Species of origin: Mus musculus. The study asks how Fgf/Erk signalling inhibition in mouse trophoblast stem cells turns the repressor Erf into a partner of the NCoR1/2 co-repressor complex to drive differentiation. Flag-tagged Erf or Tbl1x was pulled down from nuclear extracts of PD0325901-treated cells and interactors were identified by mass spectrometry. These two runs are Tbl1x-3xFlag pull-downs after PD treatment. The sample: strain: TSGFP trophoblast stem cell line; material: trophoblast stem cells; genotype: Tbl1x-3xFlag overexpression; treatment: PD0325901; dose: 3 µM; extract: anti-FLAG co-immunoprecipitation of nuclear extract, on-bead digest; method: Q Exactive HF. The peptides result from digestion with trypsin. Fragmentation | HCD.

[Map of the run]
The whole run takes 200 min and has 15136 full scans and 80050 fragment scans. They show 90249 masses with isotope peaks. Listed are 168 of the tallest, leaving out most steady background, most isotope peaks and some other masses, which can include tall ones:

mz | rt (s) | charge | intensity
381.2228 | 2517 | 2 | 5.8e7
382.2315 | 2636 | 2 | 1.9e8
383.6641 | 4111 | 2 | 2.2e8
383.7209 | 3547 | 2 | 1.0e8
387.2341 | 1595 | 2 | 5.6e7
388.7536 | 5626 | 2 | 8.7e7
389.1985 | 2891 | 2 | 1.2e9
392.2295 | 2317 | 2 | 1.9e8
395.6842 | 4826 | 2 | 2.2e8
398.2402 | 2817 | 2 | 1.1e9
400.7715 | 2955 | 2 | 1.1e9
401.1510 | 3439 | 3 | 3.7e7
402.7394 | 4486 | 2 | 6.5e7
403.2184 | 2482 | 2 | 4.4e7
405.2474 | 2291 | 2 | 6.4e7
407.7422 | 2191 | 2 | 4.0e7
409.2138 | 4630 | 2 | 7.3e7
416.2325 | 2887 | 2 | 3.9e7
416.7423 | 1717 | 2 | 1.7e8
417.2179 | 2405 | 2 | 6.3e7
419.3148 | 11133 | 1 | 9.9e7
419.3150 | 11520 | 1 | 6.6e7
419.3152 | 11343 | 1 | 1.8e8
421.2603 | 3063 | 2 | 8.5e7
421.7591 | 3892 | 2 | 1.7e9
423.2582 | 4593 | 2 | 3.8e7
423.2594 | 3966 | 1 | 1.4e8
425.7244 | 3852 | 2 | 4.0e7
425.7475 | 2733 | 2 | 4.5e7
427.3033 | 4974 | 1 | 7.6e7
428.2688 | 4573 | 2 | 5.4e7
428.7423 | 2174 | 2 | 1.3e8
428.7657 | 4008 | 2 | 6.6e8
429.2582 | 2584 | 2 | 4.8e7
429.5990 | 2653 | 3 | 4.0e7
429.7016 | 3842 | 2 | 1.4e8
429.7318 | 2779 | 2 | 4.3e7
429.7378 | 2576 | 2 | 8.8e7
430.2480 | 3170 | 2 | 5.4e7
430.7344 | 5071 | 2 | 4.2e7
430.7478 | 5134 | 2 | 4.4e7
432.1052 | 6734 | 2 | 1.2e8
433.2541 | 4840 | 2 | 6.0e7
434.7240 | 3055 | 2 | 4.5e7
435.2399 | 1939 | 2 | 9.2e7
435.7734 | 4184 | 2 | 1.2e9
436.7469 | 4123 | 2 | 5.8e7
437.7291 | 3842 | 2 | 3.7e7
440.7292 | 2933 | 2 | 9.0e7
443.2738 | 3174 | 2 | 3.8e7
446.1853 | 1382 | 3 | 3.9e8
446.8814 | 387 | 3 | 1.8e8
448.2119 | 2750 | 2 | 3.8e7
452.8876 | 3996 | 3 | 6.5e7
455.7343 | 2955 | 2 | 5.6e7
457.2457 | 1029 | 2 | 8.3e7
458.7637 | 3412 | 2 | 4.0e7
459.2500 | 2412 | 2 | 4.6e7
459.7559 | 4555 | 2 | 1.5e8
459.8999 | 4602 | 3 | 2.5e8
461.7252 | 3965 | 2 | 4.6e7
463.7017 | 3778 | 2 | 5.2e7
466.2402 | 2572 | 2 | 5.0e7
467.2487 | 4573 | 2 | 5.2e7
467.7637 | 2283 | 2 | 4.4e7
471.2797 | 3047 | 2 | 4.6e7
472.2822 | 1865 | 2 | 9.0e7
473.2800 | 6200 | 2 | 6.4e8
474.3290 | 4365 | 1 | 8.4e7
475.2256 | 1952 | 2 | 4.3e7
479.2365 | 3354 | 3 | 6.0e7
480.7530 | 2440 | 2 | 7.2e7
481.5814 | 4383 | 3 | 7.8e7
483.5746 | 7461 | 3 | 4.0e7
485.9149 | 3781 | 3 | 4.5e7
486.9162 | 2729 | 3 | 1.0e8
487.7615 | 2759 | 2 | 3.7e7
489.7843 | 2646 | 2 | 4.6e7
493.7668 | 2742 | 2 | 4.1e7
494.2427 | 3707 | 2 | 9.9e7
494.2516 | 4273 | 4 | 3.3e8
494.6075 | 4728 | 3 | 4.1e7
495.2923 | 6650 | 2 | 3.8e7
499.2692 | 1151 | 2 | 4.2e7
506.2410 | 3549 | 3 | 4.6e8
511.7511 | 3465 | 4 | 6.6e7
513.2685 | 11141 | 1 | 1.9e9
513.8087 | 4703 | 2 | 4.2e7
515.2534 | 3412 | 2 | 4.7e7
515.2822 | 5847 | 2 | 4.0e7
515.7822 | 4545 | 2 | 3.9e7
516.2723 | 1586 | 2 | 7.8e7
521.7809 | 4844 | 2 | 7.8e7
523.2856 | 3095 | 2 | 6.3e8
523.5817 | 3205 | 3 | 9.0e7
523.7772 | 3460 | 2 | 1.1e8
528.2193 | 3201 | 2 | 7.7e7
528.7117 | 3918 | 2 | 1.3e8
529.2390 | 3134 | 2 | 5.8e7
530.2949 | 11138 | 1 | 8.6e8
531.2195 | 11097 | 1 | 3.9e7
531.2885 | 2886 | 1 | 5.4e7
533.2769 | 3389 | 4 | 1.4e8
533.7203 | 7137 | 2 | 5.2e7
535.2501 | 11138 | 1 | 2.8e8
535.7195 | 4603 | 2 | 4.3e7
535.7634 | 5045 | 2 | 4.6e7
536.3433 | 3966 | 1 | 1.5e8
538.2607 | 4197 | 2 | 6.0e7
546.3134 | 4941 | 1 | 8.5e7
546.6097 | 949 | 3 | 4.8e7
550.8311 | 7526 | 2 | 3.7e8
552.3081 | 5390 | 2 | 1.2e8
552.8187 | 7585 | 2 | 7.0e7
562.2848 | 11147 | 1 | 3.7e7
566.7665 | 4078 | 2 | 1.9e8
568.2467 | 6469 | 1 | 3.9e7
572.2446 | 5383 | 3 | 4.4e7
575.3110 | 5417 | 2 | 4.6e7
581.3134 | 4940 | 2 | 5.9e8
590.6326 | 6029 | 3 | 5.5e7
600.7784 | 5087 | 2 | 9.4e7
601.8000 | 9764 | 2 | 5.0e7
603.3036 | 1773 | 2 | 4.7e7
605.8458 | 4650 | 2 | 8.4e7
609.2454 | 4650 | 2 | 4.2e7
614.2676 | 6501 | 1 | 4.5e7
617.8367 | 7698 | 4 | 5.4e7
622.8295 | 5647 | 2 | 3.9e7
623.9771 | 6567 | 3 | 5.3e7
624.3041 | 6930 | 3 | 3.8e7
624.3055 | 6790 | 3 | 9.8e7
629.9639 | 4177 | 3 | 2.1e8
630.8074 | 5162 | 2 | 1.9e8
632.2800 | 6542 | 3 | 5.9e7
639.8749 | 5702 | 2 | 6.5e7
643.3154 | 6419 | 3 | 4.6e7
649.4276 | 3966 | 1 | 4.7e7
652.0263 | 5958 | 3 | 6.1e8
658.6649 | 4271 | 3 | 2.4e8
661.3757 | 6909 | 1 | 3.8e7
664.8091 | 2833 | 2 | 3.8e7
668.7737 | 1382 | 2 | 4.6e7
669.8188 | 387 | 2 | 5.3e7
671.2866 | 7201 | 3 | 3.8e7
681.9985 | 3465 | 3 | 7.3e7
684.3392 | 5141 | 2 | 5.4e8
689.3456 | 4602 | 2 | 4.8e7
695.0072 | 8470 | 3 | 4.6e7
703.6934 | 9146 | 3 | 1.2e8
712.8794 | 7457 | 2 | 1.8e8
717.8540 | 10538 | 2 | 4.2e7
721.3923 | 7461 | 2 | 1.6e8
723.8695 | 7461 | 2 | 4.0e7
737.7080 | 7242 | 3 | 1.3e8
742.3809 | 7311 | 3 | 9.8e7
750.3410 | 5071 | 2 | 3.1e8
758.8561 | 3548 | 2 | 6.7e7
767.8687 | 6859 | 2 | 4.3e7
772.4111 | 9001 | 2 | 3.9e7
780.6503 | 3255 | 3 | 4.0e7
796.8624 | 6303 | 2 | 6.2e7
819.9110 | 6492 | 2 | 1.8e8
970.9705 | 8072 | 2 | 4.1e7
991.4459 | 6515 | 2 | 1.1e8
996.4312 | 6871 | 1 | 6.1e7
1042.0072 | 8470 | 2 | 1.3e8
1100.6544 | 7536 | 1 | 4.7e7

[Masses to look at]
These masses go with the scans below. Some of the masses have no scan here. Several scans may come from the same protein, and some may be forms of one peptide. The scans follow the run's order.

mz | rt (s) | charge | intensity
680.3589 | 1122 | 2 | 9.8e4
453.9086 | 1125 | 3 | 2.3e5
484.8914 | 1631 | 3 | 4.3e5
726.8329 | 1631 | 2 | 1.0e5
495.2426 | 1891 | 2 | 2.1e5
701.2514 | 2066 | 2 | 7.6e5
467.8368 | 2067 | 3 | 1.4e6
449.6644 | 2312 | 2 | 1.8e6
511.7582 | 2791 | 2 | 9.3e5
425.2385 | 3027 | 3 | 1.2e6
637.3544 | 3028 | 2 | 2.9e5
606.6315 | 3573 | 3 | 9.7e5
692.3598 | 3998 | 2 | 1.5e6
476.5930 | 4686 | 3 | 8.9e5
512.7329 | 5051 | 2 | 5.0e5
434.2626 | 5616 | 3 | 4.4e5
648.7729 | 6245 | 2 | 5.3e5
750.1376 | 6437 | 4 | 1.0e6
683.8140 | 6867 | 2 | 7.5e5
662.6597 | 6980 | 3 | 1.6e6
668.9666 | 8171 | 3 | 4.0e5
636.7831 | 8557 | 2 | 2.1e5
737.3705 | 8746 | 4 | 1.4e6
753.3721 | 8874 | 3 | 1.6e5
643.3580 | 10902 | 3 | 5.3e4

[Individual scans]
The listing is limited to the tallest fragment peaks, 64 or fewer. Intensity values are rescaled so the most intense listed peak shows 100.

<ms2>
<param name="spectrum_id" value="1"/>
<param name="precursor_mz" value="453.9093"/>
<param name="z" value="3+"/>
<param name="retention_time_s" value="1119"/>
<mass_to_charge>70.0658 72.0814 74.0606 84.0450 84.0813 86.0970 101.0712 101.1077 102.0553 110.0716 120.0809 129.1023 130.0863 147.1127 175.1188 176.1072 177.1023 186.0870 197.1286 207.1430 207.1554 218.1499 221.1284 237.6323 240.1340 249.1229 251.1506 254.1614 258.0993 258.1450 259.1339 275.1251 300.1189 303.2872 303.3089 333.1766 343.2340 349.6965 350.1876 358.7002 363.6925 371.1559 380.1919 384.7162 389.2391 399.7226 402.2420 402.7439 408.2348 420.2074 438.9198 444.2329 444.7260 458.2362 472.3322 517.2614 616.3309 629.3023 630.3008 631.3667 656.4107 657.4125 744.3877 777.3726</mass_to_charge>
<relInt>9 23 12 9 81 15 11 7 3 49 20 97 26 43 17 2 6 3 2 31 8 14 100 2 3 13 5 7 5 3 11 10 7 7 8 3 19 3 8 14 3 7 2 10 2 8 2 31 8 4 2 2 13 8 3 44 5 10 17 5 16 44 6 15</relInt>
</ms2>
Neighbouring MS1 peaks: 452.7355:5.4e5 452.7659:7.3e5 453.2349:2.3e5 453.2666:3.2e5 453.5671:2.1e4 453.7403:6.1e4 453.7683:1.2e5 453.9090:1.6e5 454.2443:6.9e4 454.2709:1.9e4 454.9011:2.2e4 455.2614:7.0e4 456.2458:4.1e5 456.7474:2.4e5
Fragment matches: 147.1127 is y1 +K; 74.0606 is y1++; 218.1499 is y2 +A; 333.1766 is y3 +D; 420.2074 is y4 +S; 517.2614 is y5 +P; 259.1339 is y5++; 616.3309 is y6 +V; 744.3877 is b7; 129.1023 is y1-H2O; 130.0863 is y1-NH3; 399.7226 is y8-H2O++; 363.6925 is b7-H2O++; 101.1077 is a1; 300.1189 is internal-PSD; 371.1559 is internal-PSDA; 70.0658 is P immonium; 72.0814 is V immonium; 84.0813 is K-NH3 immonium
Best candidate: KGDKDTVVPSDAK
Chance of being right: 90%
From: Ras-responsive element-binding protein 1 (Rreb1, Q3UH06)

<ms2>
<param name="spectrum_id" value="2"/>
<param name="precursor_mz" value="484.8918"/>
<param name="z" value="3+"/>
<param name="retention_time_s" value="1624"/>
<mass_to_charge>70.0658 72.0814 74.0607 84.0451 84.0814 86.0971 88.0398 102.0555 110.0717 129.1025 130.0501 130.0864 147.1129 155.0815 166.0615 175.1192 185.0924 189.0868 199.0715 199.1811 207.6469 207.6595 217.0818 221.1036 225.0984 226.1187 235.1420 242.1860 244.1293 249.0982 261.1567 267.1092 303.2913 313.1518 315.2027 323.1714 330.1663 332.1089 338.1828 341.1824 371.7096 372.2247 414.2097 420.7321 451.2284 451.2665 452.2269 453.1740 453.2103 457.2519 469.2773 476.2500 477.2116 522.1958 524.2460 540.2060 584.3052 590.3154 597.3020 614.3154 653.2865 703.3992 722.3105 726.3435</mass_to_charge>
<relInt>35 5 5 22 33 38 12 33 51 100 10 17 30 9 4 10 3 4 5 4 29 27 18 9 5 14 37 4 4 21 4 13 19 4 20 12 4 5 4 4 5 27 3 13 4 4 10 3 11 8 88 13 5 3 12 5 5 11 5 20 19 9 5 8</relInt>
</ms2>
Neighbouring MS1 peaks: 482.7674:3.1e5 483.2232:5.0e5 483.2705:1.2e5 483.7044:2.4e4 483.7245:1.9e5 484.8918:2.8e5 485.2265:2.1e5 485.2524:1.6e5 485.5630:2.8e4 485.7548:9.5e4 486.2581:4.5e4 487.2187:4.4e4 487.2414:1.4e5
Fragment matches: 147.1129 is y1 +K; 74.0607 is y1++; 315.2027 is y3 +PA; 372.2247 is y4 +G; 469.2773 is y5 +P; 235.1420 is y5++; 584.3052 is y6 +D; 338.1828 is b3 +LSH; 453.2103 is b4 +D; 524.2460 is b5 +A; 653.2865 is b6 +E; 129.1025 is y1-H2O; 130.0864 is y1-NH3; 722.3105 is b7-H2O; 155.0815 is internal-PG; 189.0868 is internal-ES-CO; 199.0715 is internal-ES-H2O; 217.0818 is internal-ES; 225.0984 is internal-SH; 226.1187 is internal-GPA; 323.1714 is internal-PGPA; 332.1089 is internal-SED; 453.1740 is internal-HDAE; 70.0658 is P immonium; 84.0451 is E-H2O immonium; 84.0814 is K-NH3 immonium; 86.0971 is L/I immonium; 88.0398 is D immonium; 102.0555 is E immonium; 110.0717 is H immonium
Best candidate: LSHDAESEDPGPAK
Chance of being right: 99%
From: Ras-responsive element-binding protein 1 (Rreb1, Q3UH06)

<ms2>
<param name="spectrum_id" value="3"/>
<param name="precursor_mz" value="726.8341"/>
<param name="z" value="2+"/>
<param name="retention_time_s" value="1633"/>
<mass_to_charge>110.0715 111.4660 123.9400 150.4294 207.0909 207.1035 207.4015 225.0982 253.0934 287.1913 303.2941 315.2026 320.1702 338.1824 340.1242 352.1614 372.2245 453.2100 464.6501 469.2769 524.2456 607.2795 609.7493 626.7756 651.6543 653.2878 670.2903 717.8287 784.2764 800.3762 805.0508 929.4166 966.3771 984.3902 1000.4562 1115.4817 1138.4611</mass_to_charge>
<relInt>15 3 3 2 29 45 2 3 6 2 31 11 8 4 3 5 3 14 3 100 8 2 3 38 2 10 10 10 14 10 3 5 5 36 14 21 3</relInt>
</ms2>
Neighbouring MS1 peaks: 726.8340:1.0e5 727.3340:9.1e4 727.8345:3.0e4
Same neutral mass as scan 2, at another charge and at about the same time. The peaks in common include that scan's b3, b4, b5, b6, y3, y4 and y5.
Fragment matches: 315.2026 is y3 +PAK; 372.2245 is y4 +G; 469.2769 is y5 +P; 800.3762 is y8 +SED; 929.4166 is y9 +E; 1000.4562 is y10 +A; 1115.4817 is y11 +D; 626.7756 is y12++ +H; 670.2903 is y13++ +S; 338.1824 is b3 +LSH; 453.2100 is b4 +D; 524.2456 is b5 +A; 653.2878 is b6 +E; 984.3902 is b9 +SED; 1138.4611 is b11 +PG; 320.1702 is b3-H2O; 966.3771 is b9-H2O; 717.8287 is parent-H2O++; 225.0982 is internal-SH; 253.0934 is internal-HD; 340.1242 is internal-SHD; 110.0715 is H immonium
Best candidate: LSHDAESEDPGPAK
Chance of being right: 99%
From: Ras-responsive element-binding protein 1 (Rreb1, Q3UH06)

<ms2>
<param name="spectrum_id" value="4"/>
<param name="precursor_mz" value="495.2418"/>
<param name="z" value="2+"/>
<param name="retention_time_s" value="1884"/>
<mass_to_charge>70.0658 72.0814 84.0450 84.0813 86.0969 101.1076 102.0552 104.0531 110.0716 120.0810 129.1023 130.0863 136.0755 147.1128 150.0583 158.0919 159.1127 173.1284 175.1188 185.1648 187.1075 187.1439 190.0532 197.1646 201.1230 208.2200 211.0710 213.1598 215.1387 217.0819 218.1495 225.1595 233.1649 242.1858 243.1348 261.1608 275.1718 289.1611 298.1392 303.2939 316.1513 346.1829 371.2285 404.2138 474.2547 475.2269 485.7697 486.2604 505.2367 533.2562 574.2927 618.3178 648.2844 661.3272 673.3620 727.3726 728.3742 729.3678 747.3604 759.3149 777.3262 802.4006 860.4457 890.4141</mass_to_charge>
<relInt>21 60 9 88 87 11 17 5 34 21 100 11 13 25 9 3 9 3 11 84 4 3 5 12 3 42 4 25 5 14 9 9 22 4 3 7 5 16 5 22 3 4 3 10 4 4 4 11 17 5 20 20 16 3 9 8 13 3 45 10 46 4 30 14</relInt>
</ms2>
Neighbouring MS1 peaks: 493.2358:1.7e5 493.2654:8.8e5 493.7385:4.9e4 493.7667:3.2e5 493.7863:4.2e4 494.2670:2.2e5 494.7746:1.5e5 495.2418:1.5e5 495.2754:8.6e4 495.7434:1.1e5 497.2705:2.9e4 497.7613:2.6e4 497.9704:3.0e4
Fragment matches: 147.1128 is y1 +K; 218.1495 is y2 +A; 275.1718 is y3 +G; 404.2138 is y4 +E; 533.2562 is y5 +E; 648.2844 is y6 +D; 777.3262 is y7 +E; 890.4141 is y8 +L; 213.1598 is b2 +VL; 129.1023 is y1-H2O; 130.0863 is y1-NH3; 201.1230 is y2-NH3; 759.3149 is y7-H2O; 185.1648 is a2; 72.0814 is V immonium; 84.0450 is E-H2O immonium; 84.0813 is K-NH3 immonium; 86.0969 is L/I immonium; 101.1076 is K immonium; 102.0552 is E immonium
Best candidate: VLEDEEGAK
Chance of being right: 99%
From: Exosome complex exonuclease RRP42 (Exosc7, Q9D0M0)

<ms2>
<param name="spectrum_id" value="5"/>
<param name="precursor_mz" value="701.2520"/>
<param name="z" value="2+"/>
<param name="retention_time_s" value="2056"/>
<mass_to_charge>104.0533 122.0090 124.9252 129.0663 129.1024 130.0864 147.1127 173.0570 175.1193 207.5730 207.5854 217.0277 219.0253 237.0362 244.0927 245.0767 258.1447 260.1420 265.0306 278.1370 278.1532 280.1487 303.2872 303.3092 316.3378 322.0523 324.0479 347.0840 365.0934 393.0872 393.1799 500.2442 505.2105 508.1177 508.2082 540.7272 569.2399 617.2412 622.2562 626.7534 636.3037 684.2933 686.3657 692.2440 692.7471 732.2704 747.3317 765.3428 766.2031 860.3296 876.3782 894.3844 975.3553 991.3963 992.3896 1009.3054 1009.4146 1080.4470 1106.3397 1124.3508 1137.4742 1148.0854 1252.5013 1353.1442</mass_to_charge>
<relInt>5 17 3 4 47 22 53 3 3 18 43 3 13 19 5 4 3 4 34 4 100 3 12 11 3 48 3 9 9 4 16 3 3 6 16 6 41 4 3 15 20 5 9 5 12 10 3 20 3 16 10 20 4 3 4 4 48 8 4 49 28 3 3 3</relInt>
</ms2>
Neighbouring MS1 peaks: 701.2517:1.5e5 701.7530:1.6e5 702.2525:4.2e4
Fragment matches: 147.1127 is y1 +K; 278.1532 is y2 +M; 393.1799 is y3 +D; 508.2082 is y4 +D; 636.3037 is y5 +K; 765.3428 is y6 +E; 894.3844 is y7 +E; 1009.4146 is y8 +D; 505.2105 is y8++; 1080.4470 is y9 +A; 540.7272 is y9++; 1137.4742 is y10 +G; 569.2399 is y10++; 1252.5013 is y11 +D; 626.7534 is y11++; 265.0306 is b2 +C[Methylthio]D; 322.0523 is b3 +G; 393.0872 is b4 +A; 508.1177 is b5 +D; 766.2031 is b7 +EE; 1124.3508 is b10 +KDD; 129.1024 is y1-H2O; 130.0864 is y1-NH3; 260.1420 is y2-H2O; 747.3317 is y6-H2O; 876.3782 is y7-H2O; 991.3963 is y8-H2O; 992.3896 is y8-NH3; 1106.3397 is b10-H2O; 122.0090 is a1; 237.0362 is a2; 365.0934 is a4; 692.2440 is parent-H2O++; 129.0663 is internal-GA; 173.0570 is internal-DG; 244.0927 is internal-DGA; 245.0767 is internal-DE; 258.1447 is internal-EK; 104.0533 is M immonium
Best candidate: C[Methylthio]DGADEEKDDMK
Chance of being right: 99%
From: Protein LLP homolog (Llph, Q9D945)

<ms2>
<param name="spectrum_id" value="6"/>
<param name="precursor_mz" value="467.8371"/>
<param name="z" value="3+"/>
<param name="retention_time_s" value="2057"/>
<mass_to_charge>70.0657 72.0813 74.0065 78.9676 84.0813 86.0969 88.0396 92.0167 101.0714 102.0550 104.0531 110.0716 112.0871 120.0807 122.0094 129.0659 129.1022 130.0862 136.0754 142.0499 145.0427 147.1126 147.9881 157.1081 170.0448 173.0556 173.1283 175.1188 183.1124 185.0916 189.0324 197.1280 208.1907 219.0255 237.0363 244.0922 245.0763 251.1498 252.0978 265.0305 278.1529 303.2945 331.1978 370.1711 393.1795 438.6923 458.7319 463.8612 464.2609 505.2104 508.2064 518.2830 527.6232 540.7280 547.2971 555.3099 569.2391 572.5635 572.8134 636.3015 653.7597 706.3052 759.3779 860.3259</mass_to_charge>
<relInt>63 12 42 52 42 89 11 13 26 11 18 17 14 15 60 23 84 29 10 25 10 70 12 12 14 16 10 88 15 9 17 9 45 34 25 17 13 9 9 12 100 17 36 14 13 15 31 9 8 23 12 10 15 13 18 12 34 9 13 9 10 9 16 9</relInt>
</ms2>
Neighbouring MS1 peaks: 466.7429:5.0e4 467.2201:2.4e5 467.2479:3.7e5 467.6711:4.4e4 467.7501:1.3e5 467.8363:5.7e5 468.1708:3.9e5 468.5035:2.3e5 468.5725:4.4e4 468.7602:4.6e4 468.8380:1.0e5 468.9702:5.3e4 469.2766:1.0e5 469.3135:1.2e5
The same neutral mass as scan 5, at another charge and at about the same time. Shared peaks include that scan's y1, y2, y3, y4, y5, y8++, y9++ and y10++.
Fragment matches: 147.1126 is y1 +K; 278.1529 is y2 +M; 393.1795 is y3 +D; 508.2064 is y4 +D; 636.3015 is y5 +K; 505.2104 is y8++ +DEE; 540.7280 is y9++ +A; 569.2391 is y10++ +G; 265.0305 is b2 +C[Methylthio]D; 129.1022 is y1-H2O; 130.0862 is y1-NH3; 438.6923 is y7-H2O++; 122.0094 is a1; 237.0363 is a2; 244.0922 is internal-DGA; 84.0813 is K-NH3 immonium; 88.0396 is D immonium; 102.0550 is E immonium; 104.0531 is M immonium
Best candidate: C[Methylthio]DGADEEKDDMK
Chance of being right: 99%
From: Protein LLP homolog (Llph, Q9D945)

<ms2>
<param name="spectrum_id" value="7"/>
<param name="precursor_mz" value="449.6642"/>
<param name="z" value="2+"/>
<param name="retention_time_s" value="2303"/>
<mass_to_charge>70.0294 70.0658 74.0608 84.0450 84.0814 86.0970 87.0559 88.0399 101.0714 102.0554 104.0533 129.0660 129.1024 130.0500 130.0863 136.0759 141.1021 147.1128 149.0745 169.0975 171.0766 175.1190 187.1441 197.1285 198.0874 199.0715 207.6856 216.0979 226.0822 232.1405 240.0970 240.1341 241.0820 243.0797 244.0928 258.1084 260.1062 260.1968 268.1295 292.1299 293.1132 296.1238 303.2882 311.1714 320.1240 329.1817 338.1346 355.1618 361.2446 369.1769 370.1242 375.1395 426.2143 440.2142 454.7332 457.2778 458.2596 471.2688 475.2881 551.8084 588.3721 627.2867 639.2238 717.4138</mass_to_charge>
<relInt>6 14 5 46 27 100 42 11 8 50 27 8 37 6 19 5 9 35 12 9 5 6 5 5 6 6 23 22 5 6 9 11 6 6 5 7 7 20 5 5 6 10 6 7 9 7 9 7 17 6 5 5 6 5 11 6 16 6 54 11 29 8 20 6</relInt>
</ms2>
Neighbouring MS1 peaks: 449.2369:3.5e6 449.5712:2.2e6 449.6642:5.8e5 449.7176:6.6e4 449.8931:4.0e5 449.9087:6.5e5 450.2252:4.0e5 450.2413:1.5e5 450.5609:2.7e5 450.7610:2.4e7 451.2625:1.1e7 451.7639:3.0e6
Fragment matches: 175.1190 is y1 +R; 232.1405 is y2 +G; 639.2238 is y5 +C[Methylthio]EE; 260.1062 is b2 +MQ; 375.1395 is y6-H2O++; 243.0797 is b2-NH3; 84.0450 is E-H2O immonium; 101.0714 is Q immonium; 102.0554 is E immonium; 104.0533 is M immonium
Best candidate: MQC[Methylthio]EEGR
Chance of being right: 70%
Not ruled out: something else (prob. 30%)
From: Protein LLP homolog (Llph, Q9D945), if the peptide is right
Likely co-fragmented peptide: APAAEPAIGEHER (3+, m/z 449.89): 169.0975 is b2; 240.1341 is b3; 311.1714 is b4; 440.2142 is b5; 627.2867 is y5

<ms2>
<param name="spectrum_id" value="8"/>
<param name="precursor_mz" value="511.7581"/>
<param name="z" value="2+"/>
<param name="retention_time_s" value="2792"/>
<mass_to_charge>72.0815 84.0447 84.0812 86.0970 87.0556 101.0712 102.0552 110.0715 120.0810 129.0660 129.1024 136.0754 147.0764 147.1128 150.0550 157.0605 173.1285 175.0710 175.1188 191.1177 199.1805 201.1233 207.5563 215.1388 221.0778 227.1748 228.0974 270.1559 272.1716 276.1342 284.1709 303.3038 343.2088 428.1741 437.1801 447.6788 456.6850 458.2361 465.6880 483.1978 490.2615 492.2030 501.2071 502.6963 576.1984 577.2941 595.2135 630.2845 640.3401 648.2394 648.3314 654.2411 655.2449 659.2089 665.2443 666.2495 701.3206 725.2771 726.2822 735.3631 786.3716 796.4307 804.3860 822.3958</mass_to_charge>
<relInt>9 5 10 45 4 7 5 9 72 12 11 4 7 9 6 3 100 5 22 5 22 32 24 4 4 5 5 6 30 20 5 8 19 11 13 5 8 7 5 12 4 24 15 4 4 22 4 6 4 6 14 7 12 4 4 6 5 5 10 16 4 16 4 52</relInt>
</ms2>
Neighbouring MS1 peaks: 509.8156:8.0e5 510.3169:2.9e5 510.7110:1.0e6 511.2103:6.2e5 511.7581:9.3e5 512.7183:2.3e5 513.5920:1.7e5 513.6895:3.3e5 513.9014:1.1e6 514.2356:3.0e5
Fragment matches: 175.1188 is y1 +R; 490.2615 is y4 +SLD; 577.2941 is y5 +S; 648.3314 is y6 +A; 735.3631 is y7 +S; 822.3958 is y8 +S; 201.1233 is b2 +SL; 804.3860 is y8-H2O; 173.1285 is a2; 86.0970 is L/I immonium
Best candidate: SLSSASSLDR
Chance of being right: 99%
From: Ras-responsive element-binding protein 1 (Rreb1, Q3UH06)

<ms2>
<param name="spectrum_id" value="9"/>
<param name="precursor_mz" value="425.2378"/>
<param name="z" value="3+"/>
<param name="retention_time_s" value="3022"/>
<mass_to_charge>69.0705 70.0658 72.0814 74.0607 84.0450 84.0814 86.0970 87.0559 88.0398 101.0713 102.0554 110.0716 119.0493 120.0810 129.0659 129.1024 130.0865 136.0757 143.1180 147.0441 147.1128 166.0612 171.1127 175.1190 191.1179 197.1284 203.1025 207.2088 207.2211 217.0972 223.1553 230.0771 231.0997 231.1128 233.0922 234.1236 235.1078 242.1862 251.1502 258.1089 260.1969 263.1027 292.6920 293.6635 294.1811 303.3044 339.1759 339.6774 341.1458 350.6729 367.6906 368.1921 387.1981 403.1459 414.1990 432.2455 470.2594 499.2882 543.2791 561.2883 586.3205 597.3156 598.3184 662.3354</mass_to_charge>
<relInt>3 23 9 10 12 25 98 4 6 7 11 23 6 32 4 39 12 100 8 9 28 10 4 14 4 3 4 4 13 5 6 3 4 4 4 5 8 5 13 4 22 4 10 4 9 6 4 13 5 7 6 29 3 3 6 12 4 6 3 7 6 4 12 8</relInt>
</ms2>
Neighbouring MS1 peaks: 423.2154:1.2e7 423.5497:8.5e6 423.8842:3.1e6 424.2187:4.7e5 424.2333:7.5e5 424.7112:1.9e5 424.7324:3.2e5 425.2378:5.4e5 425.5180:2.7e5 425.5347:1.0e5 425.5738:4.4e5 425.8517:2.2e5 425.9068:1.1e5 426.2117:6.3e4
Fragment matches: 147.1128 is y1 +K; 74.0607 is y1++; 260.1969 is y2 +L; 432.2455 is y4 +GD; 561.2883 is y5 +E; 662.3354 is y6 +T; 242.1862 is b2 +IK; 499.2882 is b4 +QE; 129.1024 is y1-H2O; 130.0865 is y1-NH3; 543.2791 is y5-H2O; 403.1459 is internal-TEGD; 84.0450 is E-H2O immonium; 84.0814 is K-NH3 immonium; 86.0970 is L/I immonium; 88.0398 is D immonium; 101.0713 is Q immonium; 102.0554 is E immonium
Best candidate: IKQEITEGDLK
Chance of being right: 99%
From: Ras-responsive element-binding protein 1 (Rreb1, Q3UH06)

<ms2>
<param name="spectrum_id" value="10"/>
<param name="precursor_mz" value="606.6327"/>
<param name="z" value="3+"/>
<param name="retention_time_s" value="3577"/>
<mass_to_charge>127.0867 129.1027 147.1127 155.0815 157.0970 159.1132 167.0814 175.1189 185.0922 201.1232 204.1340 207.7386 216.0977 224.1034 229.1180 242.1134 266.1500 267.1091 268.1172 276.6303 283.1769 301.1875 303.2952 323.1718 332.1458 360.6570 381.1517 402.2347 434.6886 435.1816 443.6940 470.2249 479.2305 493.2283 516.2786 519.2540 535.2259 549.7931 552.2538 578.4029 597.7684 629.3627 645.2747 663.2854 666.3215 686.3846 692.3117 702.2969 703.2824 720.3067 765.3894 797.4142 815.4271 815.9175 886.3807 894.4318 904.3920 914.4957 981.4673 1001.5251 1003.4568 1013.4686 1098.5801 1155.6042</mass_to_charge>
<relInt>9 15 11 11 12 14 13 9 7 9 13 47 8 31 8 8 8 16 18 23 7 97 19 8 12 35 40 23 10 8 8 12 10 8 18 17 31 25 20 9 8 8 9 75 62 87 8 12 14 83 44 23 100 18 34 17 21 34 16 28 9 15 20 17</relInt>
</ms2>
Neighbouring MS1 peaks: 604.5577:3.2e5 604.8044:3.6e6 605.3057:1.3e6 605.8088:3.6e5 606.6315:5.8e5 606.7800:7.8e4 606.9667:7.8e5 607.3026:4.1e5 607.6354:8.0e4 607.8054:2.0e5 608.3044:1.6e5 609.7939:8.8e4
Fragment matches: 147.1127 is y1 +K; 204.1340 is y2 +G; 301.1875 is y3 +P; 402.2347 is y4 +T; 516.2786 is y5 +N; 629.3627 is y6 +L; 686.3846 is y7 +G; 815.4271 is y8 +E; 914.4957 is y9 +V; 1001.5251 is y10 +S; 1098.5801 is y11 +P; 549.7931 is y11++; 1155.6042 is y12 +G; 267.1091 is b2 +HE; 381.1517 is b4 +GG; 535.2259 is b6 +PG; 268.1172 is b6++; 663.2854 is b7 +Q; 332.1458 is b7++; 720.3067 is b8 +G; 360.6570 is b8++; 904.3920 is b10 +PS; 1003.4568 is b11 +V; 129.1027 is y1-H2O; 283.1769 is y3-H2O; 797.4142 is y8-H2O; 645.2747 is b7-H2O; 702.2969 is b8-H2O; 703.2824 is b8-NH3; 886.3807 is b10-H2O; 443.6940 is b10-H2O++; 493.2283 is b11-H2O++; 692.3117 is a8; 127.0867 is internal-GP-CO; 155.0815 is internal-GP; 157.0970 is internal-PS-CO; 167.0814 is internal-PS-H2O; 185.0922 is internal-PS; 201.1232 is internal-VE-CO; 216.0977 is internal-NT; 224.1034 is internal-GPS-H2O; 229.1180 is internal-VE; 242.1134 is internal-GPS; 470.2249 is internal-PSVEG
Best candidate: HEGGPGQGPSVEGLNTPGK
Chance of being right: 99%
From: ADP-ribosylation factor GTPase-activating protein 3 (Arfgap3, Q9D8S3)

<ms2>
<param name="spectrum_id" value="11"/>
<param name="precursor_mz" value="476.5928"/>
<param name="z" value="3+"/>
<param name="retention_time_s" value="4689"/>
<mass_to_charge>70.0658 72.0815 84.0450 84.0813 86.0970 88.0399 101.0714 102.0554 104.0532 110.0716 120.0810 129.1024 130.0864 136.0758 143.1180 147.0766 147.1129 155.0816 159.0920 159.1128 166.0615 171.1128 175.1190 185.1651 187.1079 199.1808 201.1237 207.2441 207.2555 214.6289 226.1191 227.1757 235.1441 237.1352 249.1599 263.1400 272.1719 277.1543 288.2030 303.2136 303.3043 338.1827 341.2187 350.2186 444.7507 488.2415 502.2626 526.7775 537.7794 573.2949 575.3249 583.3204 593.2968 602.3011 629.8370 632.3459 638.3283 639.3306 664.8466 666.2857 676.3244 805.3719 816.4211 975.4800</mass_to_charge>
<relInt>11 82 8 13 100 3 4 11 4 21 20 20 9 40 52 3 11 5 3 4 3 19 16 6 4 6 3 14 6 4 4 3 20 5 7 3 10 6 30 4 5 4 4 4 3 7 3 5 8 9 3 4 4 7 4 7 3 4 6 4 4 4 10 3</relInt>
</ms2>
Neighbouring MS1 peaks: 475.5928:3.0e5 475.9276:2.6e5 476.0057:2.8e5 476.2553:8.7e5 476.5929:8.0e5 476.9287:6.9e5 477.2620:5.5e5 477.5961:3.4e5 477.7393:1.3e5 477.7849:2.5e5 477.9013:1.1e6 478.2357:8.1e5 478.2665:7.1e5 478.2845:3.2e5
Fragment matches: 175.1190 is y1 +R; 288.2030 is y2 +L; 816.4211 is y7; 526.7775 is y9++ +VH; 583.3204 is y10++ +I; 664.8466 is y11++ +Y; 263.1400 is b2 +VY; 235.1441 is a2; 237.1352 is internal-VH; 249.1599 is internal-YI-CO; 277.1543 is internal-YI; 350.2186 is internal-IVH; 72.0815 is V immonium; 84.0450 is E-H2O immonium; 86.0970 is L/I immonium; 88.0399 is D immonium; 101.0714 is Q immonium; 102.0554 is E immonium; 110.0716 is H immonium; 136.0758 is Y immonium
Best candidate: VYIVHGVQEDLR
Chance of being right: 98%
From: Exosome complex exonuclease RRP42 (Exosc7, Q9D0M0)
Likely co-fragmented peptide: AVIGIGIEEEDRK (3+, m/z 476.93): 147.1129 is y1; 171.1128 is b2; 303.2136 is y2; 341.2187 is b4; 676.3244 is y5; 805.3719 is y6; 975.4800 is y8

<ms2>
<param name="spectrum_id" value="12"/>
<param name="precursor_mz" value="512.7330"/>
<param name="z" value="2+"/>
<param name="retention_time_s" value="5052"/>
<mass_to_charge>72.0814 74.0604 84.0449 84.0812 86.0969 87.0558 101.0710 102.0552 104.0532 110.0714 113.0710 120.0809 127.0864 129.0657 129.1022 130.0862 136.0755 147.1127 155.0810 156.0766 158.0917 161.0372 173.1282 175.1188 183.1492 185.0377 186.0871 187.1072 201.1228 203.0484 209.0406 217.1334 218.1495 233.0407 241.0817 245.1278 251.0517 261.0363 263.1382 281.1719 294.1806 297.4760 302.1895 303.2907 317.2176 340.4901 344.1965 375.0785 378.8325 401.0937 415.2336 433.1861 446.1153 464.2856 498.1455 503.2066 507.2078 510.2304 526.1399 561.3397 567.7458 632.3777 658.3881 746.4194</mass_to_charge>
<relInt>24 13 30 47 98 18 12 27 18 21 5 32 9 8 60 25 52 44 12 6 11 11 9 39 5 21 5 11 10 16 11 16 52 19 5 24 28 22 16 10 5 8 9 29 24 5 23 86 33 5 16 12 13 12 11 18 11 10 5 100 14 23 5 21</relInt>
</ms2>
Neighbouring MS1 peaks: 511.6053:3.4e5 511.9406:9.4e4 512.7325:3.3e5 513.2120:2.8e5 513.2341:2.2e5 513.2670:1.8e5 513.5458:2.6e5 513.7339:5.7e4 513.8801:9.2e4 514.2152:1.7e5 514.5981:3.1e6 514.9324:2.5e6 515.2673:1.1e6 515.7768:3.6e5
Fragment matches: 147.1127 is y1 +K; 218.1495 is y2 +A; 317.2176 is y3 +V; 464.2856 is y4 +F; 561.3397 is y5 +P; 281.1719 is y5++; 632.3777 is y6 +A; 746.4194 is y7 +N; 129.1022 is y1-H2O; 130.0862 is y1-NH3; 201.1228 is y2-NH3; 261.0363 is b2-H2O; 375.0785 is b3-H2O; 446.1153 is b4-H2O; 102.0552 is a1; 251.0517 is a2; 344.1965 is internal-PFV; 415.2336 is internal-APFV; 72.0814 is V immonium; 84.0449 is E-H2O immonium; 84.0812 is K-NH3 immonium; 87.0558 is N immonium; 120.0809 is F immonium
Best candidate: EC[Methylthio]NAPFVAK
Chance of being right: 99%
From: Ras-responsive element-binding protein 1 (Rreb1, Q3UH06)

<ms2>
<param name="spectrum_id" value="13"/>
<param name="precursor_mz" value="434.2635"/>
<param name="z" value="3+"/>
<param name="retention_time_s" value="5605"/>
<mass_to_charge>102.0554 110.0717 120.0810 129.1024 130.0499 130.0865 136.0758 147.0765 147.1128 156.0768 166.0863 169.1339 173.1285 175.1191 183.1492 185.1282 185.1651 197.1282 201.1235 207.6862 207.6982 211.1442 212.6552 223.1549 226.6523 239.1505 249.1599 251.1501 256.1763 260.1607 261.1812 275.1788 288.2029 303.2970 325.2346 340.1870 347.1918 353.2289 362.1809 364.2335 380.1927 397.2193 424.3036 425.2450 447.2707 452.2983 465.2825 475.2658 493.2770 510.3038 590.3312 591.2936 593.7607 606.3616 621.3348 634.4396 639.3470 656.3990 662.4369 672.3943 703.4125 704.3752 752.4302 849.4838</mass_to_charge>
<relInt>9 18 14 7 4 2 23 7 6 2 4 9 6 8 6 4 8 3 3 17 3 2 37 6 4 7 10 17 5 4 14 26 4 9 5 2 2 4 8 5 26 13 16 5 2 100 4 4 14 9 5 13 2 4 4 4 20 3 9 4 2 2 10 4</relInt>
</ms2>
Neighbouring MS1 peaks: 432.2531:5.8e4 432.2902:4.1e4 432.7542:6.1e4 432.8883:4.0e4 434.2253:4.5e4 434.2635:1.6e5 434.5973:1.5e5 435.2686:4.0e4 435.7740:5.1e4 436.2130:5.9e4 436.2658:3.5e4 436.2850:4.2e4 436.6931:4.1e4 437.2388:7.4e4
Fragment matches: no ion series assigned
Best candidate: no peptide assigned

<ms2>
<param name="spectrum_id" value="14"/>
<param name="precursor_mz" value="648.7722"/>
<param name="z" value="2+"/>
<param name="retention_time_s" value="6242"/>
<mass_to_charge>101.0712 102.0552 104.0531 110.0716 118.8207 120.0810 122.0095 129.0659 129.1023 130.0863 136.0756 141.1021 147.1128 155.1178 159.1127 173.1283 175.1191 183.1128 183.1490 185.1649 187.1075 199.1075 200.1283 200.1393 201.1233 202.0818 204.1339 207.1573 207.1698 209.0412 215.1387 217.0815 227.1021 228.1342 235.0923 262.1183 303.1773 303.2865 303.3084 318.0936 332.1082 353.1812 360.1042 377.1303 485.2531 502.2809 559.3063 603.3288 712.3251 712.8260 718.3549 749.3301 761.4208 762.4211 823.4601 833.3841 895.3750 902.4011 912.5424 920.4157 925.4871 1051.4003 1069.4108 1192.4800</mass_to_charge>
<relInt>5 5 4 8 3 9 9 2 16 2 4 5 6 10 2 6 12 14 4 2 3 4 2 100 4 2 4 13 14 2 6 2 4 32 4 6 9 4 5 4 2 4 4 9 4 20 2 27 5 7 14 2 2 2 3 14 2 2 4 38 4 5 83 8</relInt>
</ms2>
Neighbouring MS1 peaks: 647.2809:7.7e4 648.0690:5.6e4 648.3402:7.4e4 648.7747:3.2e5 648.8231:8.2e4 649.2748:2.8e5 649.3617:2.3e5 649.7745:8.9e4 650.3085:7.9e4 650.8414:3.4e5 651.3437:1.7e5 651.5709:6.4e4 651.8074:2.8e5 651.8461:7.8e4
Fragment matches: 175.1191 is y1 +R; 502.2809 is y4 +PMV; 603.3288 is y5 +T; 718.3549 is y6 +D; 833.3841 is y7 +D; 920.4157 is y8 +S; 1069.4108 is y9 +C[Methylthio]; 228.1342 is b2 +NL; 377.1303 is b3 +C[Methylthio]; 485.2531 is y4-NH3; 902.4011 is y8-H2O; 1051.4003 is y9-H2O; 360.1042 is b3-NH3; 200.1393 is a2; 199.1075 is internal-TP; 217.0815 is internal-DT; 318.0936 is internal-SDD; 332.1082 is internal-DDT; 104.0531 is M immonium
Best candidate: NLC[Methylthio]SDDTPMVR
Chance of being right: 99%
From: Serine/threonine-protein phosphatase 2A 65 kDa regulatory subunit A alpha isoform (Ppp2r1a, Q76MZ3)

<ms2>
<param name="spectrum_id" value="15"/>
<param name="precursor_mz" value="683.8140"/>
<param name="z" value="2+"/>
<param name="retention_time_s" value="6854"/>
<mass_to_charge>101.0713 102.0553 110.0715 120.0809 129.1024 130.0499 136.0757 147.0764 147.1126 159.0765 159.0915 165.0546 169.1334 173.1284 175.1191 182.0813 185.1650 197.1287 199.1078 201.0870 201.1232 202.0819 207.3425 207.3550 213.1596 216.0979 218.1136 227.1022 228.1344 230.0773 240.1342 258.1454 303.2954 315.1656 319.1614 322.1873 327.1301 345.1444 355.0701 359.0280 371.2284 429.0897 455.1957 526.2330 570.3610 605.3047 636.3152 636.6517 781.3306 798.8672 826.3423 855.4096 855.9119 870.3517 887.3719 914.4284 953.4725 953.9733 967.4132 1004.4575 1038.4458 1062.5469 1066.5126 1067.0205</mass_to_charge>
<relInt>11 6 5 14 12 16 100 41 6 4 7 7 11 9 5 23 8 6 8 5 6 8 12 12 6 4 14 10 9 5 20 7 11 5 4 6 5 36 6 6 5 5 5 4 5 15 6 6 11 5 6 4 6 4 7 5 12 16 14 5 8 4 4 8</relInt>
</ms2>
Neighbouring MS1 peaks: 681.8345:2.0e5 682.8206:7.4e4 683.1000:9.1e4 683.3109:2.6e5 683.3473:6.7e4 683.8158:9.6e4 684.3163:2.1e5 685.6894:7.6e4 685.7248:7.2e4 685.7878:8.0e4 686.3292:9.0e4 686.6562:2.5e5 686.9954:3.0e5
Fragment matches: 175.1191 is y1 +R; 781.3306 is y6; 967.4132 is y7 +W; 1038.4458 is y8 +A; 201.1232 is b2 +IS; 173.1284 is a2; 101.0713 is Q immonium; 102.0553 is E immonium; 159.0915 is W immonium
Best candidate: ISQAWC[Methylthio]ETNLR
Chance of being right: 80%
Not ruled out: something else (prob. 20%)
From: Ras-responsive element-binding protein 1 (Rreb1, Q3UH06), if the peptide is right

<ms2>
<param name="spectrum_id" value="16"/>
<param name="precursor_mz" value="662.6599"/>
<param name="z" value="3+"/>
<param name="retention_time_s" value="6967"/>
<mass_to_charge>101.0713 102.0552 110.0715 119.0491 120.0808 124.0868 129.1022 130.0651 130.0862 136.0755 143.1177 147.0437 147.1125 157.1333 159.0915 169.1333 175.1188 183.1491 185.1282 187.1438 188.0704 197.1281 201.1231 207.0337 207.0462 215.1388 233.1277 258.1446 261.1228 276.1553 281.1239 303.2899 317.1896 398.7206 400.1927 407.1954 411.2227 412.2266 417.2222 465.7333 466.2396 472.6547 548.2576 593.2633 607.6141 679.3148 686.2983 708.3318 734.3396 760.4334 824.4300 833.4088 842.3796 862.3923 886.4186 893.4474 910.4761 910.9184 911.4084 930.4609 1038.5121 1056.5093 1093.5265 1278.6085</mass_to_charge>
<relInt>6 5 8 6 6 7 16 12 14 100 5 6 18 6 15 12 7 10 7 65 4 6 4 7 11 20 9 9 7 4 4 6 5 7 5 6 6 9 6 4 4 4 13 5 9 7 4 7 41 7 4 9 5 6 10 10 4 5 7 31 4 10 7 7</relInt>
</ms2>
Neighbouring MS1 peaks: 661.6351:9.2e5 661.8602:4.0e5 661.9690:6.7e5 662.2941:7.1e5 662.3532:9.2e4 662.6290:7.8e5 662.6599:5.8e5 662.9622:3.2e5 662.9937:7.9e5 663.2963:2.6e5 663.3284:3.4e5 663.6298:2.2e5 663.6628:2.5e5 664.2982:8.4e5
Fragment matches: 175.1188 is y1 +R; 417.2222 is y3 +NQ; 548.2576 is y4 +M; 734.3396 is y5 +W; 833.4088 is y6 +V; 930.4609 is y7 +P; 465.7333 is y7++; 1093.5265 is y8 +Y; 1278.6085 is y10 +GQ; 708.3318 is y11++ +H; 886.4186 is y14++ +LDQ; 215.1388 is b2 +TL; 893.4474 is b8; 1056.5093 is b9 +Y; 400.1927 is y3-NH3; 197.1281 is b2-H2O; 187.1438 is a2; 233.1277 is internal-YP-CO; 261.1228 is internal-YP; 101.0713 is Q immonium; 110.0715 is H immonium; 136.0755 is Y immonium; 159.0915 is W immonium; 466.2396 is y7++ isotope
Best candidate: TLLDQHGQYPVWMNQR
Chance of being right: 99%
From: Protein LLP homolog (Llph, Q9D945)

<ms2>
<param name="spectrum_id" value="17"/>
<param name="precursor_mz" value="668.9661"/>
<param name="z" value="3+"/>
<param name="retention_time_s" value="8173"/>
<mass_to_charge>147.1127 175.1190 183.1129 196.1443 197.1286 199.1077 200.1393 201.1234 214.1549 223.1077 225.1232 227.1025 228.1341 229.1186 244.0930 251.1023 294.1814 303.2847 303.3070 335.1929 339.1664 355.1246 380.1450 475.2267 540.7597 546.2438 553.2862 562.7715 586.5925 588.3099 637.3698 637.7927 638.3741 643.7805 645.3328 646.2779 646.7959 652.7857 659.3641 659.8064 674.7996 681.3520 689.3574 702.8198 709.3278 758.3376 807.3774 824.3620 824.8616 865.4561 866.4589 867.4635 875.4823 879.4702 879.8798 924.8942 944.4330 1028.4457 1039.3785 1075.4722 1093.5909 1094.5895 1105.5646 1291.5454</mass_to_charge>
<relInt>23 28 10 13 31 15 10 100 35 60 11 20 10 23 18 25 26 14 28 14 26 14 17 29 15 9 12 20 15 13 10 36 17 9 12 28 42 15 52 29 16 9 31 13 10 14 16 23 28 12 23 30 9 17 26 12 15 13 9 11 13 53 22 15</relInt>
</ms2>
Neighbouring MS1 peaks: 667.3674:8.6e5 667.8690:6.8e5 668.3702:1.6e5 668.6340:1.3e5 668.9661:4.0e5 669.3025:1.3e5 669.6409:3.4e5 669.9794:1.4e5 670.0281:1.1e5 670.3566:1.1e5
Fragment matches: 147.1127 is y1 +K; 335.1929 is y3 +ST; 807.3774 is y7; 944.4330 is y8 +H; 1075.4722 is y9 +M; 1291.5454 is y11 +SE; 646.2779 is y11++; 702.8198 is y12++ +L; 824.3620 is y14++ +DQ; 229.1186 is b2 +DL; 758.3376 is y13-NH3++; 879.8798 is y15-NH3++; 339.1664 is b3-H2O; 201.1234 is a2; 824.8616 is y14++ isotope
Best candidate: DLQDQLSEMHDELDSTK via the M+1 peak
Chance of being right: 98%
From: Cingulin-like protein 1 (Cgnl1, Q6AW69)

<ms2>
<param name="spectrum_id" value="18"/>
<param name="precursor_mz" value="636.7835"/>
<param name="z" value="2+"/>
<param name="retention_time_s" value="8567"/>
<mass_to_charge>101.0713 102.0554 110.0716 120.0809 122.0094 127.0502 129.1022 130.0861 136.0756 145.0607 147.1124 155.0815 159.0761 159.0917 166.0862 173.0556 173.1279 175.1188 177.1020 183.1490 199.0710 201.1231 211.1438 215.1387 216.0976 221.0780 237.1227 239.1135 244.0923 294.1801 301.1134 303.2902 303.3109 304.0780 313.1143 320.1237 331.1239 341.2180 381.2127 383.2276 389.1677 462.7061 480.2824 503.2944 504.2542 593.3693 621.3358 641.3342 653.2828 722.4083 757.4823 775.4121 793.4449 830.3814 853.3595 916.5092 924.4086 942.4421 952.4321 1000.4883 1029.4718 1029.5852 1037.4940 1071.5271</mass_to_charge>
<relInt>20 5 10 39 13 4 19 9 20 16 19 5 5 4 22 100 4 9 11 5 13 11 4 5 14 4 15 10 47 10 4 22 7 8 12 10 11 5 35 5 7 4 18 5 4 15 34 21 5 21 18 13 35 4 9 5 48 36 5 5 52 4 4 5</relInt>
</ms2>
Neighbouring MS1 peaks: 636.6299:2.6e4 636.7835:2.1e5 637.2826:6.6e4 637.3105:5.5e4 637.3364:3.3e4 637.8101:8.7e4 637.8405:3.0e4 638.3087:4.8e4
Fragment matches: 147.1124 is y1 +K; 294.1801 is y2 +F; 381.2127 is y3 +S; 480.2824 is y4 +V; 593.3693 is y5 +L; 722.4083 is y6 +E; 793.4449 is y7 +A; 942.4421 is y8 +C[Methylthio]; 1029.4718 is y9 +S; 173.0556 is b2 +DG; 244.0923 is b3 +A; 331.1239 is b4 +S; 129.1022 is y1-H2O; 130.0861 is y1-NH3; 313.1143 is b4-H2O; 145.0607 is a2; 216.0976 is a3; 159.0761 is internal-AS; 102.0554 is E immonium; 120.0809 is F immonium
Best candidate: DGASC[Methylthio]AELVSFK
Chance of being right: 99%
From: PCI domain-containing protein 2 (Pcid2, Q8BFV2)

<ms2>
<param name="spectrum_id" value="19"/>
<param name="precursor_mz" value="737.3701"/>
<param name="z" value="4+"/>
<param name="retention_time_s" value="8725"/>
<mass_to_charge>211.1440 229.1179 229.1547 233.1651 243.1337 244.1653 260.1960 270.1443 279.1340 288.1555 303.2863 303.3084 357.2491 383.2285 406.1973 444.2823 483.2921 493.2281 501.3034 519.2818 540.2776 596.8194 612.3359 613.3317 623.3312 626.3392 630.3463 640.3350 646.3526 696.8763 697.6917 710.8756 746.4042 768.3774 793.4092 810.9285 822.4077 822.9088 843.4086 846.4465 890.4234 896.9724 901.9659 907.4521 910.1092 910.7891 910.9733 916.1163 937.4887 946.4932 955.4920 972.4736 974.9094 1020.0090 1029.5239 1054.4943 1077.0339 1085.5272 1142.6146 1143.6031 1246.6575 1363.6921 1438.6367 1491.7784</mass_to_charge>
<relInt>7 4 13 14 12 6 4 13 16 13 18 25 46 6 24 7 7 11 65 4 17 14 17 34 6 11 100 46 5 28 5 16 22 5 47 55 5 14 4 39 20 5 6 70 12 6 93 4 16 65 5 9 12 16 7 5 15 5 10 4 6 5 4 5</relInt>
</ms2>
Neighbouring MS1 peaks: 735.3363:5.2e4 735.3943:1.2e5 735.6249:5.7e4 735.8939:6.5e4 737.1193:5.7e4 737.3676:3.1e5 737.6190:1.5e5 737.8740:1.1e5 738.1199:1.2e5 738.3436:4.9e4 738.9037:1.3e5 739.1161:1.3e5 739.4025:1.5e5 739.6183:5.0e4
Fragment matches: no ion series assigned
Best candidate: no peptide assigned

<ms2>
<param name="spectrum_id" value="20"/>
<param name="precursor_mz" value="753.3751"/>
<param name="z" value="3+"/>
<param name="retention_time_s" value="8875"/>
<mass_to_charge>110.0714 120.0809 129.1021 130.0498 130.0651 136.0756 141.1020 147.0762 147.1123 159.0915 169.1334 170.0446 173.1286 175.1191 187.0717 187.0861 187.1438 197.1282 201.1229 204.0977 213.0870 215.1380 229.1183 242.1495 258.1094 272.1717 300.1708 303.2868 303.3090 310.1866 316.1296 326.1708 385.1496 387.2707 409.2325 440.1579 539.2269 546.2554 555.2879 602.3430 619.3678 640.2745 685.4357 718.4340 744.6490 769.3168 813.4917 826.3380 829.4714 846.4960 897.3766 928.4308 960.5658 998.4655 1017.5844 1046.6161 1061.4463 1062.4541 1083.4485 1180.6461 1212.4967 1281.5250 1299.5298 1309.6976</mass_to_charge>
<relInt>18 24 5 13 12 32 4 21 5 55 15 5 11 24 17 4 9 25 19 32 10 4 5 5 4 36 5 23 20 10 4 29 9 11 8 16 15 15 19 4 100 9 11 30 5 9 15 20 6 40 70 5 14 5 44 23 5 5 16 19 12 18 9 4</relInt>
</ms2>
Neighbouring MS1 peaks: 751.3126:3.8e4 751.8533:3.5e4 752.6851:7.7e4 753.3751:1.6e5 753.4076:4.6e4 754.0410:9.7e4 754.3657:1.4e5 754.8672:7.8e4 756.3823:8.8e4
Fragment matches: 175.1191 is y1 +R; 272.1717 is y2 +P; 409.2325 is y3 +H; 619.3678 is y5 +PL; 310.1866 is y5++; 718.4340 is y6 +V; 846.4960 is y7 +Q; 1046.6161 is y9 +SL; 440.1579 is b3 +[Acetyl]-MEH; 539.2269 is b4 +V; 640.2745 is b5 +T; 769.3168 is b6 +E; 826.3380 is b7 +G; 897.3766 is b8 +A; 1083.4485 is b9 +W; 1212.4967 is b10 +E; 1299.5298 is b11 +S; 602.3430 is y5-NH3; 829.4714 is y7-NH3; 1281.5250 is b11-H2O; 169.1334 is internal-VP-CO; 173.1286 is internal-VT-CO; 187.0717 is internal-EG; 197.1282 is internal-VP; 201.1229 is internal-VT; 242.1495 is internal-LQ; 258.1094 is internal-EGA; 316.1296 is internal-WE; 110.0714 is H immonium; 159.0915 is W immonium
Best candidate: [Acetyl]-MEHVTEGAWESLQVPLHPR
Chance of being right: 99%
From: ATP-dependent RNA helicase DDX55 (Ddx55, Q6ZPL9)

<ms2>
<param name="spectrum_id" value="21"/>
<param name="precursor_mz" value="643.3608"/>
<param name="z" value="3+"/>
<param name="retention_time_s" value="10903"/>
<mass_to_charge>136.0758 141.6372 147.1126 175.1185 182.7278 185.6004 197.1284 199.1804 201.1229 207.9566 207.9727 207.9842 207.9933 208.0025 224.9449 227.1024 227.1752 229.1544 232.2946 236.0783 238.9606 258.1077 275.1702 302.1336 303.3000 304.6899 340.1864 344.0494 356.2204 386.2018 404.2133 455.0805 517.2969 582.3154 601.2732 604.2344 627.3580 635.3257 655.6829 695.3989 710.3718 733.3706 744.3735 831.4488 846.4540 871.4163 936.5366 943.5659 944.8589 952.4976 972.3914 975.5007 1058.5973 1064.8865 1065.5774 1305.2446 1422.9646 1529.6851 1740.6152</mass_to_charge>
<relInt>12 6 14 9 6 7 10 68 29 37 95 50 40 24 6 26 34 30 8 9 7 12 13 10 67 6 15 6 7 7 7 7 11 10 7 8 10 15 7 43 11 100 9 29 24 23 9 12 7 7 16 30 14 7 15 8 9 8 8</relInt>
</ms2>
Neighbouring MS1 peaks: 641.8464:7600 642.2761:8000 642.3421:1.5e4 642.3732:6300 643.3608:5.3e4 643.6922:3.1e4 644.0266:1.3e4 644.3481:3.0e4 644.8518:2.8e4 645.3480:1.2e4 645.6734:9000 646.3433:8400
Fragment matches: no ion series assigned
Best candidate: no reliable match

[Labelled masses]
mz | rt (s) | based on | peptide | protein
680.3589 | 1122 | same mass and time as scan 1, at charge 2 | KGDKDTVVPSDAK | Rreb1
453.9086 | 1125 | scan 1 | KGDKDTVVPSDAK | Rreb1
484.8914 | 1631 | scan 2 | LSHDAESEDPGPAK | Rreb1
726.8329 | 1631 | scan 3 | LSHDAESEDPGPAK | Rreb1
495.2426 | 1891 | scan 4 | VLEDEEGAK | Exosc7
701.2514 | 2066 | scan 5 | C[Methylthio]DGADEEKDDMK | Llph
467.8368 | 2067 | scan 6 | C[Methylthio]DGADEEKDDMK | Llph
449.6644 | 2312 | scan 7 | MQC[Methylthio]EEGR (uncertain) | Llph, if the peptide is right
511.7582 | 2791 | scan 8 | SLSSASSLDR | Rreb1
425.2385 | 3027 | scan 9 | IKQEITEGDLK | Rreb1
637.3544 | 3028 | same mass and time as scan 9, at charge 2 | IKQEITEGDLK | Rreb1
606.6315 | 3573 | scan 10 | HEGGPGQGPSVEGLNTPGK | Arfgap3
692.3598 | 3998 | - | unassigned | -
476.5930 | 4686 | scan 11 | VYIVHGVQEDLR | Exosc7
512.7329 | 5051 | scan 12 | EC[Methylthio]NAPFVAK | Rreb1
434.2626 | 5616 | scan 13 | unassigned | -
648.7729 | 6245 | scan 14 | NLC[Methylthio]SDDTPMVR | Ppp2r1a
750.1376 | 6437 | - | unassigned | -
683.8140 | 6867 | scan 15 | ISQAWC[Methylthio]ETNLR (uncertain) | Rreb1, if the peptide is right
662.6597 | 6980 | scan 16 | TLLDQHGQYPVWMNQR | Llph
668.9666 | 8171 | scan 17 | DLQDQLSEMHDELDSTK via the M+1 peak | Cgnl1
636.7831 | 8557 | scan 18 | DGASC[Methylthio]AELVSFK | Pcid2
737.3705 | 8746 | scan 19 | unassigned | -
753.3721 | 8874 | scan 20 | [Acetyl]-MEHVTEGAWESLQVPLHPR | Ddx55
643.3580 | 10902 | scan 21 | unassigned | -

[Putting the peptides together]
- Scans 1, 2, 3, 8, 9 and 12: 5 peptides of Ras-responsive element-binding protein 1 (Rreb1, Q3UH06). These scans cover residues 105-114, 174-187, 612-622, 792-800 and 945-957 of its 1700 residues. Scan 15 may belong here too.
- Scans 4 and 11: 2 peptides of Exosome complex exonuclease RRP42 (Exosc7, Q9D0M0). These scans cover residues 12-23 and 170-178 of its 291 residues.
- Scans 5, 6 and 16: 2 peptides of Protein LLP homolog (Llph, Q9D945). These scans cover residues 67-78 and 89-104 of its 130 residues. Scan 7 may belong here too.